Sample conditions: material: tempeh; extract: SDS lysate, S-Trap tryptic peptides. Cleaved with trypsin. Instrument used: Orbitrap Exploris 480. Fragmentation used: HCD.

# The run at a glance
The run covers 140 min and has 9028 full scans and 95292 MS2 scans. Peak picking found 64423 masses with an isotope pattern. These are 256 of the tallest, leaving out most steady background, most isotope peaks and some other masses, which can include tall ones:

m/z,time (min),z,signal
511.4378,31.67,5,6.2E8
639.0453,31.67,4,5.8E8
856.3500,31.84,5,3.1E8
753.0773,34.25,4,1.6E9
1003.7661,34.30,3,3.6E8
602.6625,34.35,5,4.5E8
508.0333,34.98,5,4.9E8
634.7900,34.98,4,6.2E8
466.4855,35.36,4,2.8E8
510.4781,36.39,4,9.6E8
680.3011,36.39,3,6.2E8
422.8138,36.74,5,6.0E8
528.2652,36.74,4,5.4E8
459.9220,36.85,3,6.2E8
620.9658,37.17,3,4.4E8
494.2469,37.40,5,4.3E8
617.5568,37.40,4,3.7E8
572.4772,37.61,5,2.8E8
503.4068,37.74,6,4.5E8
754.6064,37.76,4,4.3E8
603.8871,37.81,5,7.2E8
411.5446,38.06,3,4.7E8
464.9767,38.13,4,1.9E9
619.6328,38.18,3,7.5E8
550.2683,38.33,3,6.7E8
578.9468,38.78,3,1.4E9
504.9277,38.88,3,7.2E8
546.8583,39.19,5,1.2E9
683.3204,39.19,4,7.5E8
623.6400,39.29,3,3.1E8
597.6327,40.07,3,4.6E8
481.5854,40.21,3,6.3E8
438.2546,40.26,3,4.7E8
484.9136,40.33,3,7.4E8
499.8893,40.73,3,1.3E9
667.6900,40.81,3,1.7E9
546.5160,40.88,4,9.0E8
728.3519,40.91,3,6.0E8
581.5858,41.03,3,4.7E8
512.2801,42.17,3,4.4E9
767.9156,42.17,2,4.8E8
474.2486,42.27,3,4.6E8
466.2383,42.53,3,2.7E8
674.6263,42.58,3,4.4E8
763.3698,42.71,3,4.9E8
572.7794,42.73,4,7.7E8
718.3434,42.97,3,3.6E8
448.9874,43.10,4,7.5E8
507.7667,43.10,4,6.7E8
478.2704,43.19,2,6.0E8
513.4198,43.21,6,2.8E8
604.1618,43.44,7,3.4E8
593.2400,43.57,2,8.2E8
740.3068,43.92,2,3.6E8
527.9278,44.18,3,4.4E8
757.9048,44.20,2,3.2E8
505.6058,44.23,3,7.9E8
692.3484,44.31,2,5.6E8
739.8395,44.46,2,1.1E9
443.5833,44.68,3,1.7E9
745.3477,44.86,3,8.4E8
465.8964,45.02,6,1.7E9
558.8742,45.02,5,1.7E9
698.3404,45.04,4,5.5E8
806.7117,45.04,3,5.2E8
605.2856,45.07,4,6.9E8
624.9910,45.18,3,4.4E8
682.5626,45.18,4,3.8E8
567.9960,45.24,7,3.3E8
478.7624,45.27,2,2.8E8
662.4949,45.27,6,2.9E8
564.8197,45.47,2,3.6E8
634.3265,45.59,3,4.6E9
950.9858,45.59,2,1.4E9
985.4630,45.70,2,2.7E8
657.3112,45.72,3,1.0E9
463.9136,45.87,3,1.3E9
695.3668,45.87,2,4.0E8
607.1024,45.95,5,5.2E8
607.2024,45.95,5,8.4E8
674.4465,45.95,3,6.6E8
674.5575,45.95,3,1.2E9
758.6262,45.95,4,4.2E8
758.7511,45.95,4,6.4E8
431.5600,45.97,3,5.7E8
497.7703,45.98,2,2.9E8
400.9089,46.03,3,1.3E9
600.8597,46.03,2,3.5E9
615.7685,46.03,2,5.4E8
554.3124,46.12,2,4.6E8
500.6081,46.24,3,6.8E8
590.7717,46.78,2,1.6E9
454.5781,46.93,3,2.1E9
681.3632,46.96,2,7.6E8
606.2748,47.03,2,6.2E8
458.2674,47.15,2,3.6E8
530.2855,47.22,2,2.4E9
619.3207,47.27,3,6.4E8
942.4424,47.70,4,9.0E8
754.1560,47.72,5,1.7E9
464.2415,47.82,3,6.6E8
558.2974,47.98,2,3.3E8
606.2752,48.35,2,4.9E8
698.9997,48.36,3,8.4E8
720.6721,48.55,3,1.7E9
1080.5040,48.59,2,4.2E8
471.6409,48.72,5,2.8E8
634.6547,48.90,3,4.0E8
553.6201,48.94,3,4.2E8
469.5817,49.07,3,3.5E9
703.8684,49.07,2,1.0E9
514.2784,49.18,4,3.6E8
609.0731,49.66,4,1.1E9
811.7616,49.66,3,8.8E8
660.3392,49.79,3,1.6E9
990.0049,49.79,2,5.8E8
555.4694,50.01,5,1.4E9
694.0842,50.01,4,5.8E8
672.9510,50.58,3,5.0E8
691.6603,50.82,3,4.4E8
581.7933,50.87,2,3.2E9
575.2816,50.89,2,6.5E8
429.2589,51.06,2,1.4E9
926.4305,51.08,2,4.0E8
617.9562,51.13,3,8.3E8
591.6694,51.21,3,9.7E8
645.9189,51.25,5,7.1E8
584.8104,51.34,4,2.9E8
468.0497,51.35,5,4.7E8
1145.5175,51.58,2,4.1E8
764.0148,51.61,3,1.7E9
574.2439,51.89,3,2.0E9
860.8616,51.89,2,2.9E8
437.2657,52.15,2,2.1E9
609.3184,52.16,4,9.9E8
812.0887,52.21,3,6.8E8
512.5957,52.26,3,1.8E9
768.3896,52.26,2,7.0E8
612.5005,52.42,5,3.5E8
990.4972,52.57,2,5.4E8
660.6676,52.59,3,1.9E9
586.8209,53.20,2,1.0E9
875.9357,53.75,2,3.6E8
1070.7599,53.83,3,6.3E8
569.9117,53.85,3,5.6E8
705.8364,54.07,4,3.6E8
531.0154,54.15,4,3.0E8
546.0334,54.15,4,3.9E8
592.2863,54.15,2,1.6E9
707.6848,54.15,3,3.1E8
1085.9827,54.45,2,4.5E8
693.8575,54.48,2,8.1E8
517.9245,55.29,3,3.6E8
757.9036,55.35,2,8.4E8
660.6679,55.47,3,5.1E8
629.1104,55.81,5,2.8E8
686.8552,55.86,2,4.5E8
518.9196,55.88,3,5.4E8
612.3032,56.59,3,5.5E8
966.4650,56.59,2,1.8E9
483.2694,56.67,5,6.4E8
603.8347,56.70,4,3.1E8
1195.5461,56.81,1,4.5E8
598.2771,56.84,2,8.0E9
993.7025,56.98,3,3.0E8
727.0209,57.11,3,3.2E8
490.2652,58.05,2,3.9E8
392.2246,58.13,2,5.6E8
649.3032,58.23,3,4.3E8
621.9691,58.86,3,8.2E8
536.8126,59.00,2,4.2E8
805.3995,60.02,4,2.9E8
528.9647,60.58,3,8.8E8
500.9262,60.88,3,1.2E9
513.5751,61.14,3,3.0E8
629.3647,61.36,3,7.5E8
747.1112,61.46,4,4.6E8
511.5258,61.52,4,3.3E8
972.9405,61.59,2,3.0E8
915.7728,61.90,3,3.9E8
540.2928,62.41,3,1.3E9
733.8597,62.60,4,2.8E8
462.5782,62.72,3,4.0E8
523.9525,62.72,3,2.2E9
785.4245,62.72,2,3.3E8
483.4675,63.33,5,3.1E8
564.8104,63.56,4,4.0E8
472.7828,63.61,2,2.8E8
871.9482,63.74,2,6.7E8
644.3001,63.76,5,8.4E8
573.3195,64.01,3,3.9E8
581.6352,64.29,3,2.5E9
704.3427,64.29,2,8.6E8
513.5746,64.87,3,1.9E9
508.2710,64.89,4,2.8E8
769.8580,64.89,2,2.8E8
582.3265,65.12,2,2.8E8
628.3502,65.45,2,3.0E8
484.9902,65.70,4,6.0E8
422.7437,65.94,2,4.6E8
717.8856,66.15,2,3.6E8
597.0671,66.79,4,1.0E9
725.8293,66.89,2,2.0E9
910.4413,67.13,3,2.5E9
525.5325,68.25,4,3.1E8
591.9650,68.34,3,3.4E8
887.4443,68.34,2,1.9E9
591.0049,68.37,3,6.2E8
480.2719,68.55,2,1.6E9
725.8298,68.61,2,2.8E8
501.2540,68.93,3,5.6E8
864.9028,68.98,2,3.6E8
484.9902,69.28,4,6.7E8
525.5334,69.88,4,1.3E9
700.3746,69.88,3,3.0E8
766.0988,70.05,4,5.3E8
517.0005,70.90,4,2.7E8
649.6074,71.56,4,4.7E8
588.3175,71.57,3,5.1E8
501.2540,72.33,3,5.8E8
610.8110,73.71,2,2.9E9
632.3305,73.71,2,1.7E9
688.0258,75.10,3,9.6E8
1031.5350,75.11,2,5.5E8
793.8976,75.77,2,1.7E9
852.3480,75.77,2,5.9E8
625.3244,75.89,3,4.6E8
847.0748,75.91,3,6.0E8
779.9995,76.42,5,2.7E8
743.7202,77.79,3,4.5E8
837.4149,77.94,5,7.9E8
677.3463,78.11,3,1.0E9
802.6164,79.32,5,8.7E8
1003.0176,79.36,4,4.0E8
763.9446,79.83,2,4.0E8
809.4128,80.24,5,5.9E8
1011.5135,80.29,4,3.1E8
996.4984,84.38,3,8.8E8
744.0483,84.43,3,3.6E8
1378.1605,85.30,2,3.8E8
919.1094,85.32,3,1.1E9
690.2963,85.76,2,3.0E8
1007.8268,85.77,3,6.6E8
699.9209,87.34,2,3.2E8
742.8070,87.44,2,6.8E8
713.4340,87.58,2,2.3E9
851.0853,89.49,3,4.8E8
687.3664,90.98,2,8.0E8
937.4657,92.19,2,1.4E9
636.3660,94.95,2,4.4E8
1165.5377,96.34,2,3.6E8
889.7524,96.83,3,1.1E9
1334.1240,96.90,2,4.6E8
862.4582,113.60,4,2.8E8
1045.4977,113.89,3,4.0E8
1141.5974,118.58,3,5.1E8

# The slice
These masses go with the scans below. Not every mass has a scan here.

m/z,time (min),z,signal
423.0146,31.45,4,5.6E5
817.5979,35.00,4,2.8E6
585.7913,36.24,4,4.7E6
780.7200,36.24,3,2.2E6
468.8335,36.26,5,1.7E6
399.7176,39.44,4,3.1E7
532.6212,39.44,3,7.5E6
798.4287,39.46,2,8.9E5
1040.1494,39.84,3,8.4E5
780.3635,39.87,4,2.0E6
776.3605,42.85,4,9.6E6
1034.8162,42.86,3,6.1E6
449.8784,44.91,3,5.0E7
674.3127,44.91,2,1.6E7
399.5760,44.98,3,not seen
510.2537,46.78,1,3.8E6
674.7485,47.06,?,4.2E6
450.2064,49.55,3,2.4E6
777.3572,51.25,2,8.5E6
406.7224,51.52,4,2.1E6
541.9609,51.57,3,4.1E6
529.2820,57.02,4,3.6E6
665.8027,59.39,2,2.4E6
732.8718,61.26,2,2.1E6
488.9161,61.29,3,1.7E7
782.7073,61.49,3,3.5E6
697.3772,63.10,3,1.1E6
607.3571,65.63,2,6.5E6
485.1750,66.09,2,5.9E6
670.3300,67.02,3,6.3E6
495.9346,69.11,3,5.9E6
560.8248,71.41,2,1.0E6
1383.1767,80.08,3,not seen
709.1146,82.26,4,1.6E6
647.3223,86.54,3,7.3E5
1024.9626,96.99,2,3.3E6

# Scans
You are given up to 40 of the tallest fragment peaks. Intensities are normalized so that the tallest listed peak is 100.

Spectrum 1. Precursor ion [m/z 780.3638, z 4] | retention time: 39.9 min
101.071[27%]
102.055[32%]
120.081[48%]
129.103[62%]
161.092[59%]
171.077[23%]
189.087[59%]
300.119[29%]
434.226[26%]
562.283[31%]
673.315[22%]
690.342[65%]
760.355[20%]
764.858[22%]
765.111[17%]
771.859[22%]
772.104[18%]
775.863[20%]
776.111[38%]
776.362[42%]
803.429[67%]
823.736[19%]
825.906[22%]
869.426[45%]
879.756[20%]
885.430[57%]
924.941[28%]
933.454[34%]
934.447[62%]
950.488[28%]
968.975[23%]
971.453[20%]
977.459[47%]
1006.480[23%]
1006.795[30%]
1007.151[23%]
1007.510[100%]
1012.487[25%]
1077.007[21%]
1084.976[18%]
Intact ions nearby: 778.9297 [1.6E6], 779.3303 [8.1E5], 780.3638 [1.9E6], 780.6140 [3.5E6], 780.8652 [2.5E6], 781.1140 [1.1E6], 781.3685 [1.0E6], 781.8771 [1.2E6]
Potential peptides:
#1 TSEM[Oxidation]GQSTKESAQSGKDNTQGFLQQTGEK (99%)
Marked peaks: 1007.510 is y9 | 803.429 is y7 | 690.342 is y6 | 934.447 is y26+++ | 129.103 is y1-H2O | 189.087 is b2 | 161.092 is a2 | 885.430 is y25+++ | 120.081 is Imm-F | 977.459 is y27+++ | 869.426 is y16++ | 776.362 is prec-NH3++++ isotope | 776.111 is prec-NH3++++ | 933.454 is y17++ | 102.055 is Imm-E | 562.283 is y5 | 300.119 is b3-H2O | 924.941 is y17-NH3++ | 950.488 is y8 | 101.071 is Imm-Q | 434.226 is y4 | 1012.487 is y19++ | 171.077 is b2-H2O | 968.975 is y18++ | 673.315 is y6-NH3 | 825.906 is y15++ | 1077.007 is y20++ | 775.863 is prec-H2O++++ | 823.736 is y23+++ | 1084.976 is b21++

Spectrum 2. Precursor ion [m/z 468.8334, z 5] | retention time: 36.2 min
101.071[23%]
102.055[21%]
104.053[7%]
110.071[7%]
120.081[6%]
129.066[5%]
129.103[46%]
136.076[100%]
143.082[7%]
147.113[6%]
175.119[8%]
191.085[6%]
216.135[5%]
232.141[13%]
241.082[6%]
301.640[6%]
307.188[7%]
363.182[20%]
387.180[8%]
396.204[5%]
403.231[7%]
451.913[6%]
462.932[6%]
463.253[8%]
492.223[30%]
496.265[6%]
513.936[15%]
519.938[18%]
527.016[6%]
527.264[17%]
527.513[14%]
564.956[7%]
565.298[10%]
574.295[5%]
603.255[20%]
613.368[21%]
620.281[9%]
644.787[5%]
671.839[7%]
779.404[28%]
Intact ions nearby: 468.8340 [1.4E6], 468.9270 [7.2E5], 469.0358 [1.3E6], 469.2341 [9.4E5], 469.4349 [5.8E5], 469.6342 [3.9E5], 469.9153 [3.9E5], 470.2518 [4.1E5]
Potential peptides:
#1 SKGGQTRKEQLGTEGYQEMGR (90%)
Marked peaks: 136.076 is Imm-Y | 492.223 is y4 | 779.404 is b15++ | 101.071 is Imm-Q | 102.055 is Imm-E | 603.255 is y5-NH3 | 363.182 is y3 | 519.938 is b15+++ | 232.141 is y2 | 620.281 is y5 | 175.119 is y1 | 104.053 is Imm-M | 301.640 is y5-H2O++ | 216.135 is b2 | 574.295 is b16+++

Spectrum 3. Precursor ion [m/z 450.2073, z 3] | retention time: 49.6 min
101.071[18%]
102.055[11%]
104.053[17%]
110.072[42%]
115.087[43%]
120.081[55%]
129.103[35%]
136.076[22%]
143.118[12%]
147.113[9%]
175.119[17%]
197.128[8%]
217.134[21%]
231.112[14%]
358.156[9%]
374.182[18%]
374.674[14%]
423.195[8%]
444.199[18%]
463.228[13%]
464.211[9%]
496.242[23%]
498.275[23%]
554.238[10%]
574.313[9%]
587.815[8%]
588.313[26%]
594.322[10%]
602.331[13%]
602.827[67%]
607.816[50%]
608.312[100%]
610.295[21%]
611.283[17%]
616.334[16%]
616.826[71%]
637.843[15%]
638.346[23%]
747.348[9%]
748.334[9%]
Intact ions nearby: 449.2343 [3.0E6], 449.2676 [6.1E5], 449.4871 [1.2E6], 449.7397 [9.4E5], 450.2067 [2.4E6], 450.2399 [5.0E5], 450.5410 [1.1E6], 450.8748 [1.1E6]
Potential peptides: none found

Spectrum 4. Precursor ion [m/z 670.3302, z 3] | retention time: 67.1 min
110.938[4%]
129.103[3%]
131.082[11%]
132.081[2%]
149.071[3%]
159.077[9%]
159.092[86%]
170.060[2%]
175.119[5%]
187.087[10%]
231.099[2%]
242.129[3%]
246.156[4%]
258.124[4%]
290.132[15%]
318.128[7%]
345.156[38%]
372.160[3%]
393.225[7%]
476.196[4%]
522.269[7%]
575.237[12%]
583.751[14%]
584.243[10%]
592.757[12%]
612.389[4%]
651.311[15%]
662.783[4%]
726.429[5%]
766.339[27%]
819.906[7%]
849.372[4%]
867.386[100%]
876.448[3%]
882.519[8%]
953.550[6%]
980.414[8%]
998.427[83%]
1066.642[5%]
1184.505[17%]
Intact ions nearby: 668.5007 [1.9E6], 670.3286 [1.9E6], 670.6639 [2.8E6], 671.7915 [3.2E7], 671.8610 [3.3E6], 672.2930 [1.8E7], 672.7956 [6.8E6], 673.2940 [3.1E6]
Potential peptides:
#1 EEIGEENKQSSLEEIFK (60%)
#2 other (40%)
Marked peaks: 129.103 is y1-H2O | 231.099 is a2

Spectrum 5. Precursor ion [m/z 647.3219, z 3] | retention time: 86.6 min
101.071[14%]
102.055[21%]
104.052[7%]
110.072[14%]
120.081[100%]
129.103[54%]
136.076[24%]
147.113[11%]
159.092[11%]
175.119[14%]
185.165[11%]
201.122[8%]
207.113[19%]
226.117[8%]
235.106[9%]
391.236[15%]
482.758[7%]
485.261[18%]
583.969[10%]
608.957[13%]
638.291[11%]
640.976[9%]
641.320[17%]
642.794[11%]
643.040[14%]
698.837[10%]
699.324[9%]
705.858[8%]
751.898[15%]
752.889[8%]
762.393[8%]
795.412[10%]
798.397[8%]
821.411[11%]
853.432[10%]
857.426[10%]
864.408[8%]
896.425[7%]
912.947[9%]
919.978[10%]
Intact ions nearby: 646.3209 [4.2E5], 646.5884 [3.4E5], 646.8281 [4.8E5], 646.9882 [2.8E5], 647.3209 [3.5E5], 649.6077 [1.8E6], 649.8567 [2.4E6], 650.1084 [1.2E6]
Potential peptides:
#1 FSDSPVQNDMKLWPFK picked at isotope +1 (85%)
#2 other (15%)
Marked peaks: 120.081 is Imm-F | 129.103 is y1-H2O | 207.113 is a2 | 641.320 is prec-NH3+++ | 751.898 is y12++ | 391.236 is y3 | 101.071 is Imm-Q | 159.092 is Imm-W | 147.113 is y1 | 795.412 is y13++ | 235.106 is b2 | 640.976 is prec-H2O+++ | 104.052 is Imm-M | 896.425 is y15++

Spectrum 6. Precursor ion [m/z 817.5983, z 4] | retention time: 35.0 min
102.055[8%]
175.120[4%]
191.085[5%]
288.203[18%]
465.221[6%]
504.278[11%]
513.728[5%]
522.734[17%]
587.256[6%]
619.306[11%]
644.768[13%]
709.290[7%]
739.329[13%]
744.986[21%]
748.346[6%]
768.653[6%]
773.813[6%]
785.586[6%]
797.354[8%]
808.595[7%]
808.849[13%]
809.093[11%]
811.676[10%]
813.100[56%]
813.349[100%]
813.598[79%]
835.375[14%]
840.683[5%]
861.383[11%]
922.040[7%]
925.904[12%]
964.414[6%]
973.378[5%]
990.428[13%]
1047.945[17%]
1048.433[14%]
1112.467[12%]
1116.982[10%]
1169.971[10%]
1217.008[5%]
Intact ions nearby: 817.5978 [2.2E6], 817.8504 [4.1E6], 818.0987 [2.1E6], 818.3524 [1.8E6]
Potential peptides:
#1 EERKQEEDEDEEQQRESEESEDSELR (99%)
Marked peaks: 813.349 is prec-NH3++++ | 813.598 is prec-NH3++++ isotope | 813.100 is prec-H2O++++ | 288.203 is y2 | 1047.945 is y17++ | 522.734 is b8++ | 835.375 is y7 | 644.768 is b10++ | 990.428 is y16++ | 1112.467 is y18++ | 925.904 is y15++ | 504.278 is y4 | 861.383 is y14++ | 619.306 is y5 | 811.676 is b19+++ | 1169.971 is y19++ | 102.055 is a1 | 797.354 is y13++ | 709.290 is b11++ | 922.040 is b22+++ | 964.414 is y8 | 748.346 is y6 | 587.256 is b9++ | 465.221 is b7++ | 768.653 is b18+++ | 773.813 is b12++ | 840.683 is b20+++ | 513.728 is b8-H2O++ | 1217.008 is b19++ | 175.120 is y1

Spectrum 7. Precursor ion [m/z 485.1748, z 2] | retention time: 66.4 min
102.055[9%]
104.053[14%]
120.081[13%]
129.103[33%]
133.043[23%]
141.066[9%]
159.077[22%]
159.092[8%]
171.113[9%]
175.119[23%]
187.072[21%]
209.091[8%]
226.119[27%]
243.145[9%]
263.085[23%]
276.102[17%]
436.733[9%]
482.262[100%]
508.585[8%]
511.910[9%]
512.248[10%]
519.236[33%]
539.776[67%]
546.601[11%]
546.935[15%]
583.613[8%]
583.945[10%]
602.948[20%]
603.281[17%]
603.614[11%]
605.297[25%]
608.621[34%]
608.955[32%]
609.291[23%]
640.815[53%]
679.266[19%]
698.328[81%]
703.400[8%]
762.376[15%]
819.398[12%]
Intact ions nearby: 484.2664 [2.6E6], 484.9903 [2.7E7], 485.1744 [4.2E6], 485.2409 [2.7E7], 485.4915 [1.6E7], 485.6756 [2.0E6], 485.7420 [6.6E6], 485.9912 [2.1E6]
Potential peptides:
#1 C[Pyro-carbamidomethyl]FC[Carbamidomethyl]SRPC[Carbamidomethyl] (40%)
#2 other (60%)
Marked peaks: 519.236 is y4 | 133.043 is Imm-C(cam) | 263.085 is a2 | 679.266 is y5 | 276.102 is y2 | 120.081 is Imm-F

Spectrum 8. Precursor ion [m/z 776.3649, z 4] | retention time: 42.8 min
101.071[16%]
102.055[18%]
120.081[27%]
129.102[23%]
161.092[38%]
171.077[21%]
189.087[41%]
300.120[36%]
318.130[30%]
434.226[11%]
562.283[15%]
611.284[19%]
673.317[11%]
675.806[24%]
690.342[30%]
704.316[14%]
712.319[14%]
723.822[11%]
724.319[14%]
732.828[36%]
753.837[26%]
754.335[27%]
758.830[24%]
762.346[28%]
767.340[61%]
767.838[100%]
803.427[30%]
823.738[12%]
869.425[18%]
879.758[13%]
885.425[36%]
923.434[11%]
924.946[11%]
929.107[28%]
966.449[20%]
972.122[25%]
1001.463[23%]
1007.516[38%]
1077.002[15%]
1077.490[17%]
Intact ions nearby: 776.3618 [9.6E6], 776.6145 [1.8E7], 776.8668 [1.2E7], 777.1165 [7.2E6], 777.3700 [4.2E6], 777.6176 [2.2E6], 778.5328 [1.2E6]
Against scan 1, the neutral mass is about 16.00 Da lighter. Shared peaks include that scan's y5, y6, y7, y9, y16++, y20++, y23+++ and y25+++. Moved by the same mass, divided by the ion's charge: scan 1's y26+++ to 929.107, y27+++ to 972.122.
Potential peptides:
#1 TSEMGQSTKESAQSGKDNTQGFLQQTGEK (90%)
Marked peaks: 767.340 is b22+++ | 189.087 is b2 | 1007.516 is y9 | 161.092 is a2 | 885.425 is y25+++ | 300.120 is b3-H2O | 690.342 is y6 | 318.130 is b3 | 803.427 is y7 | 929.107 is y26+++ | 120.081 is Imm-F | 972.122 is y27+++ | 129.102 is y1-H2O | 171.077 is b2-H2O | 869.425 is y16++ | 102.055 is Imm-E | 101.071 is Imm-Q | 1077.002 is y20++ | 562.283 is y5 | 823.738 is y23+++ | 434.226 is y4 | 924.946 is y17-NH3++ | 673.317 is y6-NH3

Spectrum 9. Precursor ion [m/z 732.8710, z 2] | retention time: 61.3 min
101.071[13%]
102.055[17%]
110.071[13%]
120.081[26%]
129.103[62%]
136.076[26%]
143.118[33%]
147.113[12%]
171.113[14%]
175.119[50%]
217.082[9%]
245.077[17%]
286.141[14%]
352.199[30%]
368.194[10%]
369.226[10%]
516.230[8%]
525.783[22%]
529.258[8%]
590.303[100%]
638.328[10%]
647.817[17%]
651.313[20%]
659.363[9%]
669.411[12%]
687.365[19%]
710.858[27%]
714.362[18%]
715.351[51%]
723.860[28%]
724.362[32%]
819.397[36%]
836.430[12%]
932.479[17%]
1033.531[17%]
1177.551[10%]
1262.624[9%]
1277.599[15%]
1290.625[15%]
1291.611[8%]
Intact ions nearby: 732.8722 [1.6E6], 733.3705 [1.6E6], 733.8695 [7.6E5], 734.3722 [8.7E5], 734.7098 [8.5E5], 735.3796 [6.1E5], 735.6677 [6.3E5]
Potential peptides:
#1 GIDETIC[Carbamidomethyl]TMRLR (99%)
Marked peaks: 590.303 is y9++ | 175.119 is y1 | 819.397 is y6-NH3 | 143.118 is a2 | 724.362 is prec-NH3++ | 723.860 is prec-H2O++ | 525.783 is y8++ | 932.479 is y7-NH3 | 102.055 is Imm-E | 245.077 is internal DE | 647.817 is y10++ | 1033.531 is y8-NH3 | 1277.599 is y10-NH3 | 1290.625 is b11 | 171.113 is b2 | 286.141 is b3 | 836.430 is y6 | 1177.551 is b10 | 1262.624 is a11 | 659.363 is y5-NH3 | 217.082 is internal DE-CO | 516.230 is b5

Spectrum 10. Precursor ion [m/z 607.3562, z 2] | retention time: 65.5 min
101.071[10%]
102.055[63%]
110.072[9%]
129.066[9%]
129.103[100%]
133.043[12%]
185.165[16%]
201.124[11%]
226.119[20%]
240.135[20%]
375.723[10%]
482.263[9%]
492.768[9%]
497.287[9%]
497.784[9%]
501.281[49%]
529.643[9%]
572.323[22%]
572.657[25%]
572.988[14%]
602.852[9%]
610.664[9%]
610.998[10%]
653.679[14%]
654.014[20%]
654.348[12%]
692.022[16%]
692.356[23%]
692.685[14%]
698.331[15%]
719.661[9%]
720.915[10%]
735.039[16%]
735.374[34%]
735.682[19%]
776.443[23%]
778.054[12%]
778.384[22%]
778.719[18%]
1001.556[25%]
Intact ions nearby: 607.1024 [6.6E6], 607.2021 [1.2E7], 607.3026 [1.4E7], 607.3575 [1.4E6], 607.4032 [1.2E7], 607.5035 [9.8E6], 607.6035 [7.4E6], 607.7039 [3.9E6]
Potential peptides:
#1 IVPQNFVVAAR (50%)
#2 other (50%)
Marked peaks: 501.281 is y9++ | 1001.556 is y9 | 776.443 is y7 | 185.165 is a2 | 101.071 is Imm-Q | 492.768 is y9-NH3++

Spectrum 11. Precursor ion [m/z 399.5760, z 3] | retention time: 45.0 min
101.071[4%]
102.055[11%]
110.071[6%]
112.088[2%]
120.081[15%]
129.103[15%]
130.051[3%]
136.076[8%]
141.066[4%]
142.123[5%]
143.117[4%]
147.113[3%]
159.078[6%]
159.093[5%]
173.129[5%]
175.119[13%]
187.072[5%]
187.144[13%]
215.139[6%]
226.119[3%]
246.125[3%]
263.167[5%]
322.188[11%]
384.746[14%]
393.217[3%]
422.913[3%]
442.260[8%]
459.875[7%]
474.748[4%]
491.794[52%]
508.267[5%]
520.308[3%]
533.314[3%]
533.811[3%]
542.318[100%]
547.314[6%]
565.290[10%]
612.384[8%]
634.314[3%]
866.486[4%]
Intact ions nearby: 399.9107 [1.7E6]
Potential peptides:
#1 ITVDRPVIQR (99%)
Marked peaks: 542.318 is y9++ | 491.794 is y8++ | 384.746 is y6++ | 187.144 is a2 | 175.119 is y1 | 612.384 is y5 | 442.260 is y7++ | 215.139 is b2 | 866.486 is y7-NH3 | 101.071 is Imm-Q | 533.314 is y9-H2O++ | 112.088 is Imm-R-NH3

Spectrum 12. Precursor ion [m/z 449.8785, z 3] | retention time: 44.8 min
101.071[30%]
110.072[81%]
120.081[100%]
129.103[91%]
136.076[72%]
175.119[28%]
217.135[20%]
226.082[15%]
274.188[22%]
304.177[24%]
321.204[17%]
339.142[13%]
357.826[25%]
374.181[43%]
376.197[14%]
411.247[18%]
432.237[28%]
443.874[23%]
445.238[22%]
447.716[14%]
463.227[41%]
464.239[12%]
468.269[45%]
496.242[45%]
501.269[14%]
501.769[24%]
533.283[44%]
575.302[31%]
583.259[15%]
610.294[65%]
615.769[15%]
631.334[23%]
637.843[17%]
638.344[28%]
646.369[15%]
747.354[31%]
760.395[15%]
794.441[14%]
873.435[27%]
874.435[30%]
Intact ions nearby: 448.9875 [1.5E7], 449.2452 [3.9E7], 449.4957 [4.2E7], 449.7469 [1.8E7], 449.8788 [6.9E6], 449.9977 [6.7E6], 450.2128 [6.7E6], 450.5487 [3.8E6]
Potential peptides:
#1 QNNPFHFSSNR (99%)
Marked peaks: 120.081 is Imm-F | 110.072 is Imm-H | 610.294 is y5 | 496.242 is y8++ | 374.181 is y6++ | 463.227 is y4 | 747.354 is y6 | 101.071 is a1 | 175.119 is y1 | 443.874 is prec-H2O+++ | 583.259 is b5-H2O | 226.082 is b2-NH3 | 376.197 is y3 | 447.716 is y7++ | 339.142 is b3-H2O
Apparently also in the isolation window: RFQTLFKNQYGHVR [z=4] - 274.188 is y2 | 304.177 is b2 | 411.247 is y3 | 432.237 is b3 | 468.269 is y4 | 533.283 is b4 | 631.334 is y5 | 646.369 is b5 | 873.435 is y7

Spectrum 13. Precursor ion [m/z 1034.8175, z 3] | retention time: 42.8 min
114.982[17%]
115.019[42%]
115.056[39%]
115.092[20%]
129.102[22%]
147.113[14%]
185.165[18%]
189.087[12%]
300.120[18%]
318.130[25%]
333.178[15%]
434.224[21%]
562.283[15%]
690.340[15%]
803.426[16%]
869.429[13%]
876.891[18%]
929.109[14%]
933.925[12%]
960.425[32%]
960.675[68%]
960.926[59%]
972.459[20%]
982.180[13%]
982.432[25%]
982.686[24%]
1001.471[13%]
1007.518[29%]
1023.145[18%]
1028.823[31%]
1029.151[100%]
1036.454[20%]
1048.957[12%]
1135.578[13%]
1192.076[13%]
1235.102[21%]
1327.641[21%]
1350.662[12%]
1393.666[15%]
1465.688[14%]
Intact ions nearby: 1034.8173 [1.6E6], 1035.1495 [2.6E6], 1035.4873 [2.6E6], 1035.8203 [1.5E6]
The same neutral mass as scan 8, at another charge and at about the same time. Shared peaks include scan 8's b3, y4, y5, y6, y7, y9, y16++ and y26+++.
Potential peptides:
#1 TSEMGQSTKESAQSGKDNTQGFLQQTGEK (99%)
Marked peaks: 1029.151 is prec-NH3+++ | 1028.823 is prec-H2O+++ | 1007.518 is y9 | 318.130 is b3 | 129.102 is y1-H2O | 1235.102 is y23++ | 1327.641 is y25++ | 434.224 is y4 | 300.120 is b3-H2O | 876.891 is b17++ | 803.426 is y7 | 690.340 is y6 | 333.178 is y3 | 562.283 is y5 | 929.109 is y26+++ | 147.113 is y1 | 1465.688 is y13 | 1135.578 is y10 | 869.429 is y16++ | 189.087 is b2 | 1350.662 is y12

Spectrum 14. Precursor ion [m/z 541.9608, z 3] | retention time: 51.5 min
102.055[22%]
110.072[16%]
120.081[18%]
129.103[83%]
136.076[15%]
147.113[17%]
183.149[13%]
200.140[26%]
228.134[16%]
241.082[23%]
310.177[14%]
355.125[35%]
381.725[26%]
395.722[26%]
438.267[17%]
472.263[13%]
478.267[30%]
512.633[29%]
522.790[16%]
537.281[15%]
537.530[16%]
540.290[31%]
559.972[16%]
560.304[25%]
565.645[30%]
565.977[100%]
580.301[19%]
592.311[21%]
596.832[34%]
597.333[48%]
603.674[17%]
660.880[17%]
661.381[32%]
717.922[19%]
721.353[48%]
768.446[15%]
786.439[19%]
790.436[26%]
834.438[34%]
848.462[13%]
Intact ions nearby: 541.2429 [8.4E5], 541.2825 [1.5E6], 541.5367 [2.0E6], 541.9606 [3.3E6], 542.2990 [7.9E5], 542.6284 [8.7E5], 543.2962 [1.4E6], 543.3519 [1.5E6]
Potential peptides:
#1 GKWHAPLIENPAYK (99%)
Marked peaks: 129.103 is y1-H2O | 721.353 is y6 | 834.438 is y7 | 478.267 is y4 | 790.436 is b7 | 395.722 is b7++ | 102.055 is Imm-E | 592.311 is y5 | 580.301 is b5 | 147.113 is y1 | 110.072 is Imm-H | 522.790 is y9++ | 136.076 is Imm-Y | 310.177 is y2

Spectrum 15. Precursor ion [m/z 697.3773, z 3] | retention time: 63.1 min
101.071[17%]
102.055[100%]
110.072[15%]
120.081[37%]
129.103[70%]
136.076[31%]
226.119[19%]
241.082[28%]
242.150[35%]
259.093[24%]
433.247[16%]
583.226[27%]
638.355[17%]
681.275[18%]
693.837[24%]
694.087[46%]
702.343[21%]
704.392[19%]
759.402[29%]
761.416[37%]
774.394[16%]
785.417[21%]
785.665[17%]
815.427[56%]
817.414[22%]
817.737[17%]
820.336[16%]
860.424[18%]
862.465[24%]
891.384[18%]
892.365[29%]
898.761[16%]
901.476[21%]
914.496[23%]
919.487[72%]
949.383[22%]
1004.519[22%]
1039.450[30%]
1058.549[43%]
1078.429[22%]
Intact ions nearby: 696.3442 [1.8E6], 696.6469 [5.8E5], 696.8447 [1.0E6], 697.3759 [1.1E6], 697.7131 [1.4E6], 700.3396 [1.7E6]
Potential peptides:
#1 GSSGKVDALVSGIGTGGTITGAGK (90%)
Marked peaks: 919.487 is y11 | 129.103 is y1-H2O | 815.427 is b9 | 1058.549 is b12 | 761.416 is y9 | 862.465 is y10 | 914.496 is b10 | 901.476 is y11-H2O | 702.343 is b8 | 704.392 is y8 | 638.355 is y15++

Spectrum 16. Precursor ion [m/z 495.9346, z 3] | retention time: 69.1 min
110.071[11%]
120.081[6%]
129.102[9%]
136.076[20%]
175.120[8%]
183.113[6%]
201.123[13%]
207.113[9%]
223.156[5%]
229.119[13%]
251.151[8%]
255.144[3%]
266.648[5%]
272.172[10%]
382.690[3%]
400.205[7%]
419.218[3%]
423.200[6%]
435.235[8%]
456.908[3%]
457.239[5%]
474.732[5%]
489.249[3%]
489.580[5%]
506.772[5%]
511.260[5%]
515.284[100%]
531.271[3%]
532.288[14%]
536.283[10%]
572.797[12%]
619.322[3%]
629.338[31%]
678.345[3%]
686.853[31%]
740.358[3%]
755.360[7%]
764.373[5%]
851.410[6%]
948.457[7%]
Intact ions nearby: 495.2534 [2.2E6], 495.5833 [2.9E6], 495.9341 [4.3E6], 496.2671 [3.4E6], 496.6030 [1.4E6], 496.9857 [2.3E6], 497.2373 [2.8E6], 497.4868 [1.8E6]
Potential peptides:
#1 LDIDPNSITWRR (99%)
Marked peaks: 515.284 is y8++ | 686.853 is y11++ | 629.338 is y10++ | 201.123 is a2 | 229.119 is b2 | 572.797 is y9++ | 175.120 is y1 | 755.360 is b7 | 851.410 is b8-NH3 | 506.772 is y8-NH3++ | 678.345 is y11-NH3++

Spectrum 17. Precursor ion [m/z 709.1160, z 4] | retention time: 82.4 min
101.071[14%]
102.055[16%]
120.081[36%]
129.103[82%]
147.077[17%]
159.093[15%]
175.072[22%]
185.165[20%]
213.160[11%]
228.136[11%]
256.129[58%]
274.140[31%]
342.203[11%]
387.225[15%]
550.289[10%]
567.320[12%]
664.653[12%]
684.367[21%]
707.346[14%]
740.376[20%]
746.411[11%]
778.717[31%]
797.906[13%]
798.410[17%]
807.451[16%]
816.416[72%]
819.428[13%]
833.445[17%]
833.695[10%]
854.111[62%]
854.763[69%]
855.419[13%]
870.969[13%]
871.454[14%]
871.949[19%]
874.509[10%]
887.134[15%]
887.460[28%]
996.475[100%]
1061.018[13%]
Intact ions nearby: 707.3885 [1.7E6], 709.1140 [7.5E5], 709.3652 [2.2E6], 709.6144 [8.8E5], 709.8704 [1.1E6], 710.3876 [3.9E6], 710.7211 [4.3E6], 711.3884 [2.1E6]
Potential peptides:
#1 SSVLLDVKPWDDETDMKKLEETVR (90%)
Marked peaks: 996.475 is y16++ | 816.416 is y20+++ | 854.111 is y21+++ | 256.129 is b3-H2O | 274.140 is b3 | 778.717 is y19+++ | 887.460 is y22+++ isotope | 175.072 is b2 | 740.376 is y18+++ | 185.165 is internal VL-CO | 147.077 is a2 | 102.055 is Imm-E | 887.134 is y22+++ | 159.093 is Imm-W | 387.225 is b4 | 707.346 is y17+++ | 567.320 is y9++ | 664.653 is y16+++ | 342.203 is internal LLD | 213.160 is internal VL | 746.411 is y6 | 874.509 is y7

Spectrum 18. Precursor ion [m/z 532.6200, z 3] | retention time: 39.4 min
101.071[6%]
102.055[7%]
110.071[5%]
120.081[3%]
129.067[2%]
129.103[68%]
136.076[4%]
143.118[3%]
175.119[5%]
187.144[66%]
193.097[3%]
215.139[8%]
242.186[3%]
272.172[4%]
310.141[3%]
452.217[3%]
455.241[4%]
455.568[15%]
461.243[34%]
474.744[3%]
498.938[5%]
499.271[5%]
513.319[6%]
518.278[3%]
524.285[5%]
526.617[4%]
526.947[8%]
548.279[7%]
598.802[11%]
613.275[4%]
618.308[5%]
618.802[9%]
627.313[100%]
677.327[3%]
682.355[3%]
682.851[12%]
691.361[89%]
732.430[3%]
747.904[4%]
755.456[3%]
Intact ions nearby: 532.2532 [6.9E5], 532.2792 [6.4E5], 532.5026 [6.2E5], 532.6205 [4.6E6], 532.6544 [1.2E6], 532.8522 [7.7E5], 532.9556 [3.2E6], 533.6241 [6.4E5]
Potential peptides:
#1 TLKGTFYGHYRPR (99%)
Marked peaks: 627.313 is y10++ | 691.361 is y11++ | 187.144 is a2 | 461.243 is y11+++ | 682.851 is y11-NH3++ | 598.802 is y9++ | 618.802 is y10-NH3++ | 215.139 is b2 | 526.947 is prec-NH3+++ | 548.279 is y8++ | 618.308 is y10-H2O++ | 175.119 is y1 | 110.071 is Imm-H | 499.271 is y12+++ isotope | 498.938 is y12+++ | 526.617 is prec-H2O+++ | 747.904 is y12++ | 272.172 is y2 | 136.076 is Imm-Y | 120.081 is Imm-F | 242.186 is internal LK | 682.355 is y11-H2O++ | 474.744 is y7++

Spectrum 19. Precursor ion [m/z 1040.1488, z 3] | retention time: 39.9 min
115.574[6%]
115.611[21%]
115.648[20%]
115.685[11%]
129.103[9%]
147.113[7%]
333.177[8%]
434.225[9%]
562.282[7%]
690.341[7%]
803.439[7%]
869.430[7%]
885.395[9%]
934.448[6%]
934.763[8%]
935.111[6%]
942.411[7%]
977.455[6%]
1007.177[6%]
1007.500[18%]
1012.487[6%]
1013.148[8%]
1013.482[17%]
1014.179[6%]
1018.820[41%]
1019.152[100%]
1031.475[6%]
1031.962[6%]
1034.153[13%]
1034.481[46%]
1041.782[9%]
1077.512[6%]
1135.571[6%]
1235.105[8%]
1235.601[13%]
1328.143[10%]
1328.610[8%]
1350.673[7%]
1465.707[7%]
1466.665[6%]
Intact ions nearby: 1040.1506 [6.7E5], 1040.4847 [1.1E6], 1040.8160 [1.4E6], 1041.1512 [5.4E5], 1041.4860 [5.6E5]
The same neutral mass as scan 1, at another charge and at about the same time. The peaks in common include that scan's y4, y5, y6, y7, y9, y16++, y19++ and y27+++.
Potential peptides:
#1 TSEM[Oxidation]GQSTKESAQSGKDNTQGFLQQTGEK (90%)
Marked peaks: 1034.481 is prec-NH3+++ | 1007.500 is y9 | 1235.601 is y23++ isotope | 1034.153 is prec-H2O+++ | 129.103 is y1-H2O | 434.225 is y4 | 333.177 is y3 | 1235.105 is y23++ | 690.341 is y6 | 1350.673 is y12 | 869.430 is y16++ | 1465.707 is y13 | 147.113 is y1 | 562.282 is y5 | 803.439 is y7 | 1012.487 is y19++ | 977.455 is y27+++ | 1135.571 is y10

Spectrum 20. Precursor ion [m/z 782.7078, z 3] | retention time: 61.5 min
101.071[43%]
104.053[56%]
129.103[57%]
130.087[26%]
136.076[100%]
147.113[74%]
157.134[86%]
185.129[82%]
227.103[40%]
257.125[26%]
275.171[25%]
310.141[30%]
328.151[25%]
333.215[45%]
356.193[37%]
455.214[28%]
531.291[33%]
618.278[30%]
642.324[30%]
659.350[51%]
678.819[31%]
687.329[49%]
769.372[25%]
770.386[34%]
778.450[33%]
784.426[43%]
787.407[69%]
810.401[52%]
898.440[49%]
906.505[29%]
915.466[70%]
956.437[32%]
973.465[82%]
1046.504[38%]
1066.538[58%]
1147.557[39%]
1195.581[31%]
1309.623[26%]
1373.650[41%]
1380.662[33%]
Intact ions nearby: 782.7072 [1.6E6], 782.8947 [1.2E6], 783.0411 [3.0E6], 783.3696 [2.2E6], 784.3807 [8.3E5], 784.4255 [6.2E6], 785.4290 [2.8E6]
Potential peptides:
#1 LAGNPDIEYPETMQQQQQQK (99%)
Marked peaks: 136.076 is Imm-Y | 157.134 is a2 | 185.129 is b2 | 973.465 is b9 | 147.113 is y1 | 915.466 is y7 | 787.407 is y6 | 129.103 is y1-H2O | 104.053 is Imm-M | 810.401 is b8 | 659.350 is y5 | 687.329 is y11++ | 898.440 is y7-NH3 | 101.071 is Imm-Q | 1373.650 is y11 | 227.103 is internal PE | 1147.557 is y9 | 1046.504 is y8 | 356.193 is b4 | 770.386 is y6-NH3 | 531.291 is y4 | 956.437 is b9-NH3 | 678.819 is y11-NH3++ | 310.141 is internal PET-H2O | 642.324 is y5-NH3 | 618.278 is internal PDIEY | 455.214 is internal PDIE | 130.087 is y1-NH3 | 257.125 is internal QQ | 328.151 is internal PET | 275.171 is y2

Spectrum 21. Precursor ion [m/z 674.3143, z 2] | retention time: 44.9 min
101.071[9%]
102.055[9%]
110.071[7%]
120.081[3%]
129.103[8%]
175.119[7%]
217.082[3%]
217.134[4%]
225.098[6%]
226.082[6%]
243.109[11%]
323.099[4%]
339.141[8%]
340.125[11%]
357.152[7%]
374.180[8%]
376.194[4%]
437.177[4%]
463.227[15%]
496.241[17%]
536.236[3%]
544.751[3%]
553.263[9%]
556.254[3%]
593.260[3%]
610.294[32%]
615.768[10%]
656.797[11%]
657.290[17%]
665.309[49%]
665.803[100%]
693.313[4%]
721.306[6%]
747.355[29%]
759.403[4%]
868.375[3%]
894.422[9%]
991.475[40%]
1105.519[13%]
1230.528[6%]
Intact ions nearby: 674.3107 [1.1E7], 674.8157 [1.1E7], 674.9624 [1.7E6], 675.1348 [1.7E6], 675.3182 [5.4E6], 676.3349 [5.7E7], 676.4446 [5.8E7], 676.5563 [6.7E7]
The same neutral mass as scan 12, at another charge and at about the same time. The peaks in common include that scan's y1, y3, y4, y5, y6, y6++ and y8++.
Potential peptides:
#1 QNNPFHFSSNR (99%)
Marked peaks: 665.803 is prec-NH3++ | 665.309 is prec-H2O++ | 991.475 is y8 | 610.294 is y5 | 747.355 is y6 | 496.241 is y8++ | 463.227 is y4 | 1105.519 is y9 | 243.109 is b2 | 340.125 is b3-NH3 | 894.422 is y7 | 101.071 is a1 | 553.263 is y9++ | 374.180 is y6++ | 339.141 is b3-H2O | 175.119 is y1 | 357.152 is b3 | 110.071 is Imm-H | 226.082 is b2-NH3 | 225.098 is b2-H2O | 721.306 is b6-NH3 | 437.177 is b4-NH3 | 376.194 is y3 | 120.081 is Imm-F | 544.751 is y9-NH3++ | 868.375 is b7-NH3

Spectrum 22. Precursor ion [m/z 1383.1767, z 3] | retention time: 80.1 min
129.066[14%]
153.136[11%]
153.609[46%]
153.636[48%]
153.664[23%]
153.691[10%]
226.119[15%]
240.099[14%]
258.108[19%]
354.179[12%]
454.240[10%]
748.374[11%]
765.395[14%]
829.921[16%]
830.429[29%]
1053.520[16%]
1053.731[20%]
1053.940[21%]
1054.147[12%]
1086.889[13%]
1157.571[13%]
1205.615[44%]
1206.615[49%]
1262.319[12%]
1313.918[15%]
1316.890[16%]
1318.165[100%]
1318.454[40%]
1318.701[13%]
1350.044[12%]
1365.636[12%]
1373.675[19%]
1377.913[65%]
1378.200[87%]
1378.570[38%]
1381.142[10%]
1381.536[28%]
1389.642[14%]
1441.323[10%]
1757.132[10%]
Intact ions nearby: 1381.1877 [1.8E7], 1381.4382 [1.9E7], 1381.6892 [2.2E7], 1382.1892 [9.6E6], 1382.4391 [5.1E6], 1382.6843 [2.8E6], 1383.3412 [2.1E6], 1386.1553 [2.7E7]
Potential peptides: none found

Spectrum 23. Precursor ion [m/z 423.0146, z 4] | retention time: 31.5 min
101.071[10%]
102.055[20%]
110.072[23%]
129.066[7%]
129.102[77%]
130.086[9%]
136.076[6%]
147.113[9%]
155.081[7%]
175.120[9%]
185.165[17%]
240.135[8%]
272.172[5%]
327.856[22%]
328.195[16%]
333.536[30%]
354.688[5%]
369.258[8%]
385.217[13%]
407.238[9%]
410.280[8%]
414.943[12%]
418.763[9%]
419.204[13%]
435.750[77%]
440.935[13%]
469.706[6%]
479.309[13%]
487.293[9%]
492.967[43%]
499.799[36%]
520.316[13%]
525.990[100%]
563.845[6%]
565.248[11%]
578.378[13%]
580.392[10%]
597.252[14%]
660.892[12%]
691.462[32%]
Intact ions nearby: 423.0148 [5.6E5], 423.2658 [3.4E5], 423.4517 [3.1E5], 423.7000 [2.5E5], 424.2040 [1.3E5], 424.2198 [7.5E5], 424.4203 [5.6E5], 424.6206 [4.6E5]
Potential peptides:
#1 IVRPPKKGSAVQRPR (99%)
Marked peaks: 525.990 is y14+++ | 435.750 is y8++ | 492.967 is y13+++ | 499.799 is y9++ | 691.462 is b6 | 333.536 is y9+++ | 185.165 is a2 | 479.309 is internal RPPK | 440.935 is y12+++ | 660.892 is y12++ | 101.071 is Imm-Q | 407.238 is y7++ | 175.120 is y1 | 418.763 is prec-NH3++++ | 369.258 is b3 | 410.280 is b7++ | 563.845 is y10++ | 272.172 is y2

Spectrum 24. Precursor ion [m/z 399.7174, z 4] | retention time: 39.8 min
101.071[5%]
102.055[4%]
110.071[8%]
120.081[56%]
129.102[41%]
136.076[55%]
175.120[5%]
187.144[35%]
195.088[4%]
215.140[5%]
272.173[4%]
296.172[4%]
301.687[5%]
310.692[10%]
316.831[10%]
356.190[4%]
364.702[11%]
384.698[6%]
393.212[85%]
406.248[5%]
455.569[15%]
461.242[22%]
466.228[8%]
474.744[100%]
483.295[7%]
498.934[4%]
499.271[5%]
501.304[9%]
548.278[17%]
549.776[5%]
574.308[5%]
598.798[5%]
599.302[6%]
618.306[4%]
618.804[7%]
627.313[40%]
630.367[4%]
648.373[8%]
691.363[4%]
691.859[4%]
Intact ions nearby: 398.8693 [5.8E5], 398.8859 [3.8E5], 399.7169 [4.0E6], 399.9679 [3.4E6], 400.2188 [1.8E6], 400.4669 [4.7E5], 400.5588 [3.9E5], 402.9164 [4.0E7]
The same neutral mass as scan 18, in a different charge state and at about the same time. Recurring here: that scan's y2, y7++, y8++, y9++, y10++, y11++, y11+++ and y12+++.
Potential peptides:
#1 TLKGTFYGHYRPR (99%)
Marked peaks: 474.744 is y7++ | 393.212 is y6++ | 120.081 is Imm-F | 136.076 is Imm-Y | 627.313 is y10++ | 187.144 is a2 | 461.242 is y11+++ | 548.278 is y8++ | 364.702 is y5++ | 316.831 is y7+++ | 501.304 is b5 | 110.071 is Imm-H | 648.373 is b6 | 466.228 is y7-NH3++ | 618.804 is y10-NH3++ | 483.295 is b5-H2O | 384.698 is y6-NH3++ | 599.302 is y9++ isotope | 175.120 is y1 | 598.798 is y9++ | 574.308 is y4-NH3 | 499.271 is y12+++ isotope | 215.140 is b2 | 618.306 is y10-H2O++ | 630.367 is b6-H2O | 691.859 is y11++ isotope | 498.934 is y12+++ | 272.173 is y2 | 691.363 is y11++ | 296.172 is y4++ | 195.088 is internal GH | 356.190 is y5-NH3++

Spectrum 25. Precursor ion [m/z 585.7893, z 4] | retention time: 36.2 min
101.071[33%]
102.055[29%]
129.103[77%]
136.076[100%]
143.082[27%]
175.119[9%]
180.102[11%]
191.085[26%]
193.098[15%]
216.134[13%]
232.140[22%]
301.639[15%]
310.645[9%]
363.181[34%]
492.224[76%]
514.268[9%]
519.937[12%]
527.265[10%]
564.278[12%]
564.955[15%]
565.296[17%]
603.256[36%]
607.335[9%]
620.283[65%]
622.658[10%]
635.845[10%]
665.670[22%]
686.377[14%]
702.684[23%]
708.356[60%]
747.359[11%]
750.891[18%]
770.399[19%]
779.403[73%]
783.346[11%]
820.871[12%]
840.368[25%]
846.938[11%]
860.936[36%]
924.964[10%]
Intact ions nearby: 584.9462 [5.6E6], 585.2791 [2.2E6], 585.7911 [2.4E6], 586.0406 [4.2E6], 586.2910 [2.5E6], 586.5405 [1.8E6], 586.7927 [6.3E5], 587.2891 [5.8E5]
Same neutral mass as scan 2, in a different charge state and at about the same time. Shared peaks include scan 2's b2, b15++, b15+++, y1, y2, y3, y4 and y5.
Potential peptides:
#1 SKGGQTRKEQLGTEGYQEMGR (99%)
Marked peaks: 136.076 is Imm-Y | 492.224 is y4 | 779.403 is b15++ | 620.283 is y5 | 860.936 is b16++ | 603.256 is y5-NH3 | 363.181 is y3 | 101.071 is Imm-Q | 102.055 is Imm-E | 840.368 is y7 | 232.140 is y2 | 770.399 is b15-H2O++ | 750.891 is b14++ | 301.639 is y5-H2O++ | 686.377 is b13++ | 216.134 is b2 | 519.937 is b15+++ | 783.346 is y6 | 924.964 is b17++ | 635.845 is b12++ | 175.119 is y1 | 310.645 is y5++ | 607.335 is b11++

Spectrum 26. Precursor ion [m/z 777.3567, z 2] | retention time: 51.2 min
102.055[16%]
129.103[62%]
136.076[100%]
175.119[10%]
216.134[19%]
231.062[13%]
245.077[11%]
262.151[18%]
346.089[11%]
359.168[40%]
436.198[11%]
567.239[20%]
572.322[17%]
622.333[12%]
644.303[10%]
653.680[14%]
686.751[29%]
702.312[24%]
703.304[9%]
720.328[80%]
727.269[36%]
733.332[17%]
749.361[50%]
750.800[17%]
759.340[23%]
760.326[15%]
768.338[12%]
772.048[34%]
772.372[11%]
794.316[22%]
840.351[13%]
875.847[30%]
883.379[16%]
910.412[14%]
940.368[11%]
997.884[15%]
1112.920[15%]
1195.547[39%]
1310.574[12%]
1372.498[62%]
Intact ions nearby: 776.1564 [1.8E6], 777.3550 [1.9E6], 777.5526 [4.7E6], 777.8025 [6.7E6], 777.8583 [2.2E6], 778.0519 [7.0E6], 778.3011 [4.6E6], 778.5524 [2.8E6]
Potential peptides:
#1 RSDDTWTDLAMSR (40%)
#2 other (60%)
Marked peaks: 359.168 is b3 | 1195.547 is y10 | 262.151 is y2 | 1310.574 is y11 | 175.119 is y1

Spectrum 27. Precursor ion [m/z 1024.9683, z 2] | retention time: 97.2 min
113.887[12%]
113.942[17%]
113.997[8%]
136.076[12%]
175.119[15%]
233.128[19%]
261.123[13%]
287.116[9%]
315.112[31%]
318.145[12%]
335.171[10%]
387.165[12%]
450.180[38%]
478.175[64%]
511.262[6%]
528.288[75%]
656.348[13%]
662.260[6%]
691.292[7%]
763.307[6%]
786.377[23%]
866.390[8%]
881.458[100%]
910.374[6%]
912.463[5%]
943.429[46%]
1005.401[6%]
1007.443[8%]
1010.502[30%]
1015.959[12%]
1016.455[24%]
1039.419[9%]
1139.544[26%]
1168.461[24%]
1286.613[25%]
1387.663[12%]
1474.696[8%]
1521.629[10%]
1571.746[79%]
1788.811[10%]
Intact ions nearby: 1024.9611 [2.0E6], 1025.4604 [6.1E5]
Potential peptides:
#1 YPGC[Carbamidomethyl]PSTFEEPQQPQQR (99%)
Marked peaks: 881.458 is y7 | 1571.746 is y13 | 528.288 is y4 | 478.175 is b4 | 943.429 is y16++ | 450.180 is a4 | 315.112 is internal PGC[Carbamidomethyl] | 1010.502 is y8 | 1139.544 is y9 | 1286.613 is y10 | 1168.461 is b10 | 1016.455 is prec-NH3++ | 786.377 is y13++ | 233.128 is a2 | 175.119 is y1 | 261.123 is b2 | 656.348 is y5 | 1387.663 is y11 | 136.076 is Imm-Y | 318.145 is b3 | 1015.959 is prec-H2O++ | 1521.629 is b13 | 1788.811 is y15 | 1039.419 is b9 | 1474.696 is y12 | 866.390 is y14++ | 691.292 is internal PSTFEE | 511.262 is y4-NH3 | 662.260 is b6 | 910.374 is b8 | 763.307 is b7

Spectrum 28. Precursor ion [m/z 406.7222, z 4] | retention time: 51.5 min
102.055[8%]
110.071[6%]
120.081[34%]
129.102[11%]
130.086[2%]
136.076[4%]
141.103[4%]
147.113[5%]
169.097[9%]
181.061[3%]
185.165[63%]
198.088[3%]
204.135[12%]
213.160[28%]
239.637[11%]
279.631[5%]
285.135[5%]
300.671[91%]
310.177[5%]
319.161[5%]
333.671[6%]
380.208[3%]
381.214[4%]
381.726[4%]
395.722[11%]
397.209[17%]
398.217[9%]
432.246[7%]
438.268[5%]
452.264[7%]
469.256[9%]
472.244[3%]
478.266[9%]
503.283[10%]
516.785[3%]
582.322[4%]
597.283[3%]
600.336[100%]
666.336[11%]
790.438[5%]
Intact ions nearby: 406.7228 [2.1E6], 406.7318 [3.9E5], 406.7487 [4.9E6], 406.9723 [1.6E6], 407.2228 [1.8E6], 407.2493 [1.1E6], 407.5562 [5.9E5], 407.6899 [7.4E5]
Same neutral mass as scan 14, in a different charge state and at about the same time. Shared peaks include that scan's b7, b7++, y1, y2 and y4.
Potential peptides:
#1 GKWHAPLIENPAYK (90%)
Marked peaks: 239.637 is y4++ | 129.102 is y1-H2O | 395.722 is b7++ | 169.097 is b2-NH3 | 478.266 is y4 | 102.055 is Imm-E | 452.264 is b8++ | 110.071 is Imm-H | 310.177 is y2 | 147.113 is y1 | 790.438 is b7 | 136.076 is Imm-Y | 381.214 is y3 | 516.785 is b9++ | 130.086 is y1-NH3

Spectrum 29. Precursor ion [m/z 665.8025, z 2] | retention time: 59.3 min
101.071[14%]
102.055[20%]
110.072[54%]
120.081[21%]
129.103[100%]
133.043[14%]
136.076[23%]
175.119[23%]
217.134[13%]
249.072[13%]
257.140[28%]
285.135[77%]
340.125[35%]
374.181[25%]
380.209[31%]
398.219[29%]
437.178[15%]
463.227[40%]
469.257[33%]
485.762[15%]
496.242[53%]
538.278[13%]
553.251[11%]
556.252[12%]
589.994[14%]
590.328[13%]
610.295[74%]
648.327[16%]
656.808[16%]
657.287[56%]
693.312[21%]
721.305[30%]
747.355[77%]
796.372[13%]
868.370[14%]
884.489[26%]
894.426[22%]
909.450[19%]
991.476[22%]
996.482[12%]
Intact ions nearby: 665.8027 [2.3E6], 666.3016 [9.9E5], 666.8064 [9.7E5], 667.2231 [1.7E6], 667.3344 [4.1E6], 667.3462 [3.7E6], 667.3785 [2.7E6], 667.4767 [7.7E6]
Against scan 12, the neutral mass is about 17.02 Da lighter. Recurring here: that scan's y1, y4, y5, y6, y6++ and y8++.
Potential peptides:
#1 [Gln->pyro-Glu]-QNNPFHFSSNR (99%)
Marked peaks: 747.355 is y6 | 285.135 is internal FH | 610.295 is y5 | 657.287 is prec-NH3++ | 110.072 is Imm-H | 496.242 is y8++ | 463.227 is y4 | 340.125 is b3 | 721.305 is b6 | 257.140 is internal FH-CO | 374.181 is y6++ | 175.119 is y1 | 894.426 is y7 | 991.476 is y8 | 693.312 is a6 | 120.081 is Imm-F | 437.178 is b4 | 101.071 is Imm-Q | 868.370 is b7

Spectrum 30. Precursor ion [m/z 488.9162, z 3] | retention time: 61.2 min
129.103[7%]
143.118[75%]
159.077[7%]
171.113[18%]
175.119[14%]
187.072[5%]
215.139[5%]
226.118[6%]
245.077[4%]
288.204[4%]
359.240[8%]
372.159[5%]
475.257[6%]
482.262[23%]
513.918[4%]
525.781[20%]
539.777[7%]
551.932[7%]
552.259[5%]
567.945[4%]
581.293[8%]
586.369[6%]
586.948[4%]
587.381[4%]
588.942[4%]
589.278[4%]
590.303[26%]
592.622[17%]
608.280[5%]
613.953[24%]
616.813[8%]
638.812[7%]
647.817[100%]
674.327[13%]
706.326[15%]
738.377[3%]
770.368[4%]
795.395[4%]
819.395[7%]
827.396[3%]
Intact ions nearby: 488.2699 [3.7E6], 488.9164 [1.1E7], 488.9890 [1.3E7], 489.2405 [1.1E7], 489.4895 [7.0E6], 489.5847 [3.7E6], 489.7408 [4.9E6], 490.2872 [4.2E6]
Same neutral mass as scan 9, at another charge and at about the same time. Recurring here: that scan's b2, y1, y8++, y9++ and y10++.
Potential peptides:
#1 GIDETIC[Carbamidomethyl]TMRLR (99%)
Marked peaks: 647.817 is y10++ | 143.118 is a2 | 590.303 is y9++ | 525.781 is y8++ | 171.113 is b2 | 175.119 is y1 | 581.293 is y9-H2O++ | 819.395 is y6-NH3 | 638.812 is y10-H2O++ | 475.257 is y7++ | 215.139 is internal TI | 245.077 is internal DE | 288.204 is y2

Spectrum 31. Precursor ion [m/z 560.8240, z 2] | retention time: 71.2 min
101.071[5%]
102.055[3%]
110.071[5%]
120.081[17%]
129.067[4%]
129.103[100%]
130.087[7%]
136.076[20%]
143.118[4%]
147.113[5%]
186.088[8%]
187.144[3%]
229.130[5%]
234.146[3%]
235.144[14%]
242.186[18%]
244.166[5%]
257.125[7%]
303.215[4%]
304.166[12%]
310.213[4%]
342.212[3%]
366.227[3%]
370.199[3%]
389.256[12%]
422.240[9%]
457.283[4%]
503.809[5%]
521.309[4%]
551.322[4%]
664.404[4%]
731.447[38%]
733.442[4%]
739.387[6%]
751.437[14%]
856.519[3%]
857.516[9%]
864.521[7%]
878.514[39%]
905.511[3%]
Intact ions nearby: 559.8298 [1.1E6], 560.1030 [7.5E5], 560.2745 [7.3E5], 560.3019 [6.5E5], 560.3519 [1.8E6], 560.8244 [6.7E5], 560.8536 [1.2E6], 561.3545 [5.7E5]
Potential peptides:
#1 AGGALSIAFVSK (99%)
Marked peaks: 129.103 is y1-H2O | 120.081 is Imm-F | 751.437 is y7 | 186.088 is b3 | 864.521 is y8 | 257.125 is b4 | 130.087 is y1-NH3 | 147.113 is y1 | 229.130 is a4 | 101.071 is a2 | 129.067 is b2 | 551.322 is y5 | 664.404 is y6 | 234.146 is y2

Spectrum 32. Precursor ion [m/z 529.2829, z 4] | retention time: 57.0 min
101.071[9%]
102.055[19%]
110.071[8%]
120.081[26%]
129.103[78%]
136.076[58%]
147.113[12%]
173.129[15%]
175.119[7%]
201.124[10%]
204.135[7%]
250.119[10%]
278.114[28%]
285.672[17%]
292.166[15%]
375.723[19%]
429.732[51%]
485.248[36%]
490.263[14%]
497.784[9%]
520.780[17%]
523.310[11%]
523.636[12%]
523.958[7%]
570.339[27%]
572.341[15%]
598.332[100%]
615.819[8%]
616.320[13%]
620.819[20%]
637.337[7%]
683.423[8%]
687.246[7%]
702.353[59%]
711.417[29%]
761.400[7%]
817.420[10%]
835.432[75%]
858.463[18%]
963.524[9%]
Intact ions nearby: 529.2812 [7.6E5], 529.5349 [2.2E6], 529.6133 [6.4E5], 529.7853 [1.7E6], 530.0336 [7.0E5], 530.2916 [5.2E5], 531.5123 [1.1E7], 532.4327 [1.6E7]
Potential peptides:
#1 VRDNLIYNYKPTFGGTAGK (99%)
Marked peaks: 598.332 is b5 | 129.103 is y1-H2O | 835.432 is y9 | 702.353 is y13++ | 136.076 is Imm-Y | 485.248 is b4 | 711.417 is b6 | 278.114 is internal YN | 570.339 is a5 | 120.081 is b2-NH3++ | 620.819 is y12++ | 292.166 is internal YK | 490.263 is y6 | 147.113 is y1 | 817.420 is y9-H2O | 250.119 is internal YN-CO | 963.524 is y10 | 683.423 is a6 | 204.135 is y2 | 637.337 is y7

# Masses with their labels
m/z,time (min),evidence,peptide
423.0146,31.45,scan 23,IVRPPKKGSAVQRPR
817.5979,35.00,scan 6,EERKQEEDEDEEQQRESEESEDSELR
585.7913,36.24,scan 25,SKGGQTRKEQLGTEGYQEMGR
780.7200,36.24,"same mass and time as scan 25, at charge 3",SKGGQTRKEQLGTEGYQEMGR
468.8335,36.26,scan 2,SKGGQTRKEQLGTEGYQEMGR
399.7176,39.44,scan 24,TLKGTFYGHYRPR
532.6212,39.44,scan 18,TLKGTFYGHYRPR
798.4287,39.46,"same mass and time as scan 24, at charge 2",TLKGTFYGHYRPR
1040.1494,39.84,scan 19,TSEM[Oxidation]GQSTKESAQSGKDNTQGFLQQTGEK
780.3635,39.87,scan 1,TSEM[Oxidation]GQSTKESAQSGKDNTQGFLQQTGEK
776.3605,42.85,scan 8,TSEMGQSTKESAQSGKDNTQGFLQQTGEK
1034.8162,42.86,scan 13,TSEMGQSTKESAQSGKDNTQGFLQQTGEK
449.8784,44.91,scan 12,QNNPFHFSSNR
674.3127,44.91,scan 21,QNNPFHFSSNR
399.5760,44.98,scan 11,ITVDRPVIQR
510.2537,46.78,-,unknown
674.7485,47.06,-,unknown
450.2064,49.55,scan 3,unknown
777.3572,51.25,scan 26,RSDDTWTDLAMSR (only a guess)
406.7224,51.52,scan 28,GKWHAPLIENPAYK
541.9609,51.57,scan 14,GKWHAPLIENPAYK
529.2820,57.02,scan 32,VRDNLIYNYKPTFGGTAGK
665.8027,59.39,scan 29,[Gln->pyro-Glu]-QNNPFHFSSNR
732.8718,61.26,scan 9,GIDETIC[Carbamidomethyl]TMRLR
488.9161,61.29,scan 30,GIDETIC[Carbamidomethyl]TMRLR
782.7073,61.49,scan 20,LAGNPDIEYPETMQQQQQQK
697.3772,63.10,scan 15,GSSGKVDALVSGIGTGGTITGAGK
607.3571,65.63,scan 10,IVPQNFVVAAR (only a guess)
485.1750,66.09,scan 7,C[Pyro-carbamidomethyl]FC[Carbamidomethyl]SRPC[Carbamidomethyl] (only a guess)
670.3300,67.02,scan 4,EEIGEENKQSSLEEIFK (uncertain)
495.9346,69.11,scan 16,LDIDPNSITWRR
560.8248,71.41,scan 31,AGGALSIAFVSK
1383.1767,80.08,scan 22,unknown
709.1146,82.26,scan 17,SSVLLDVKPWDDETDMKKLEETVR
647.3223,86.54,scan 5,FSDSPVQNDMKLWPFK picked at isotope +1
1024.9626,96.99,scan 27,YPGC[Carbamidomethyl]PSTFEEPQQPQQR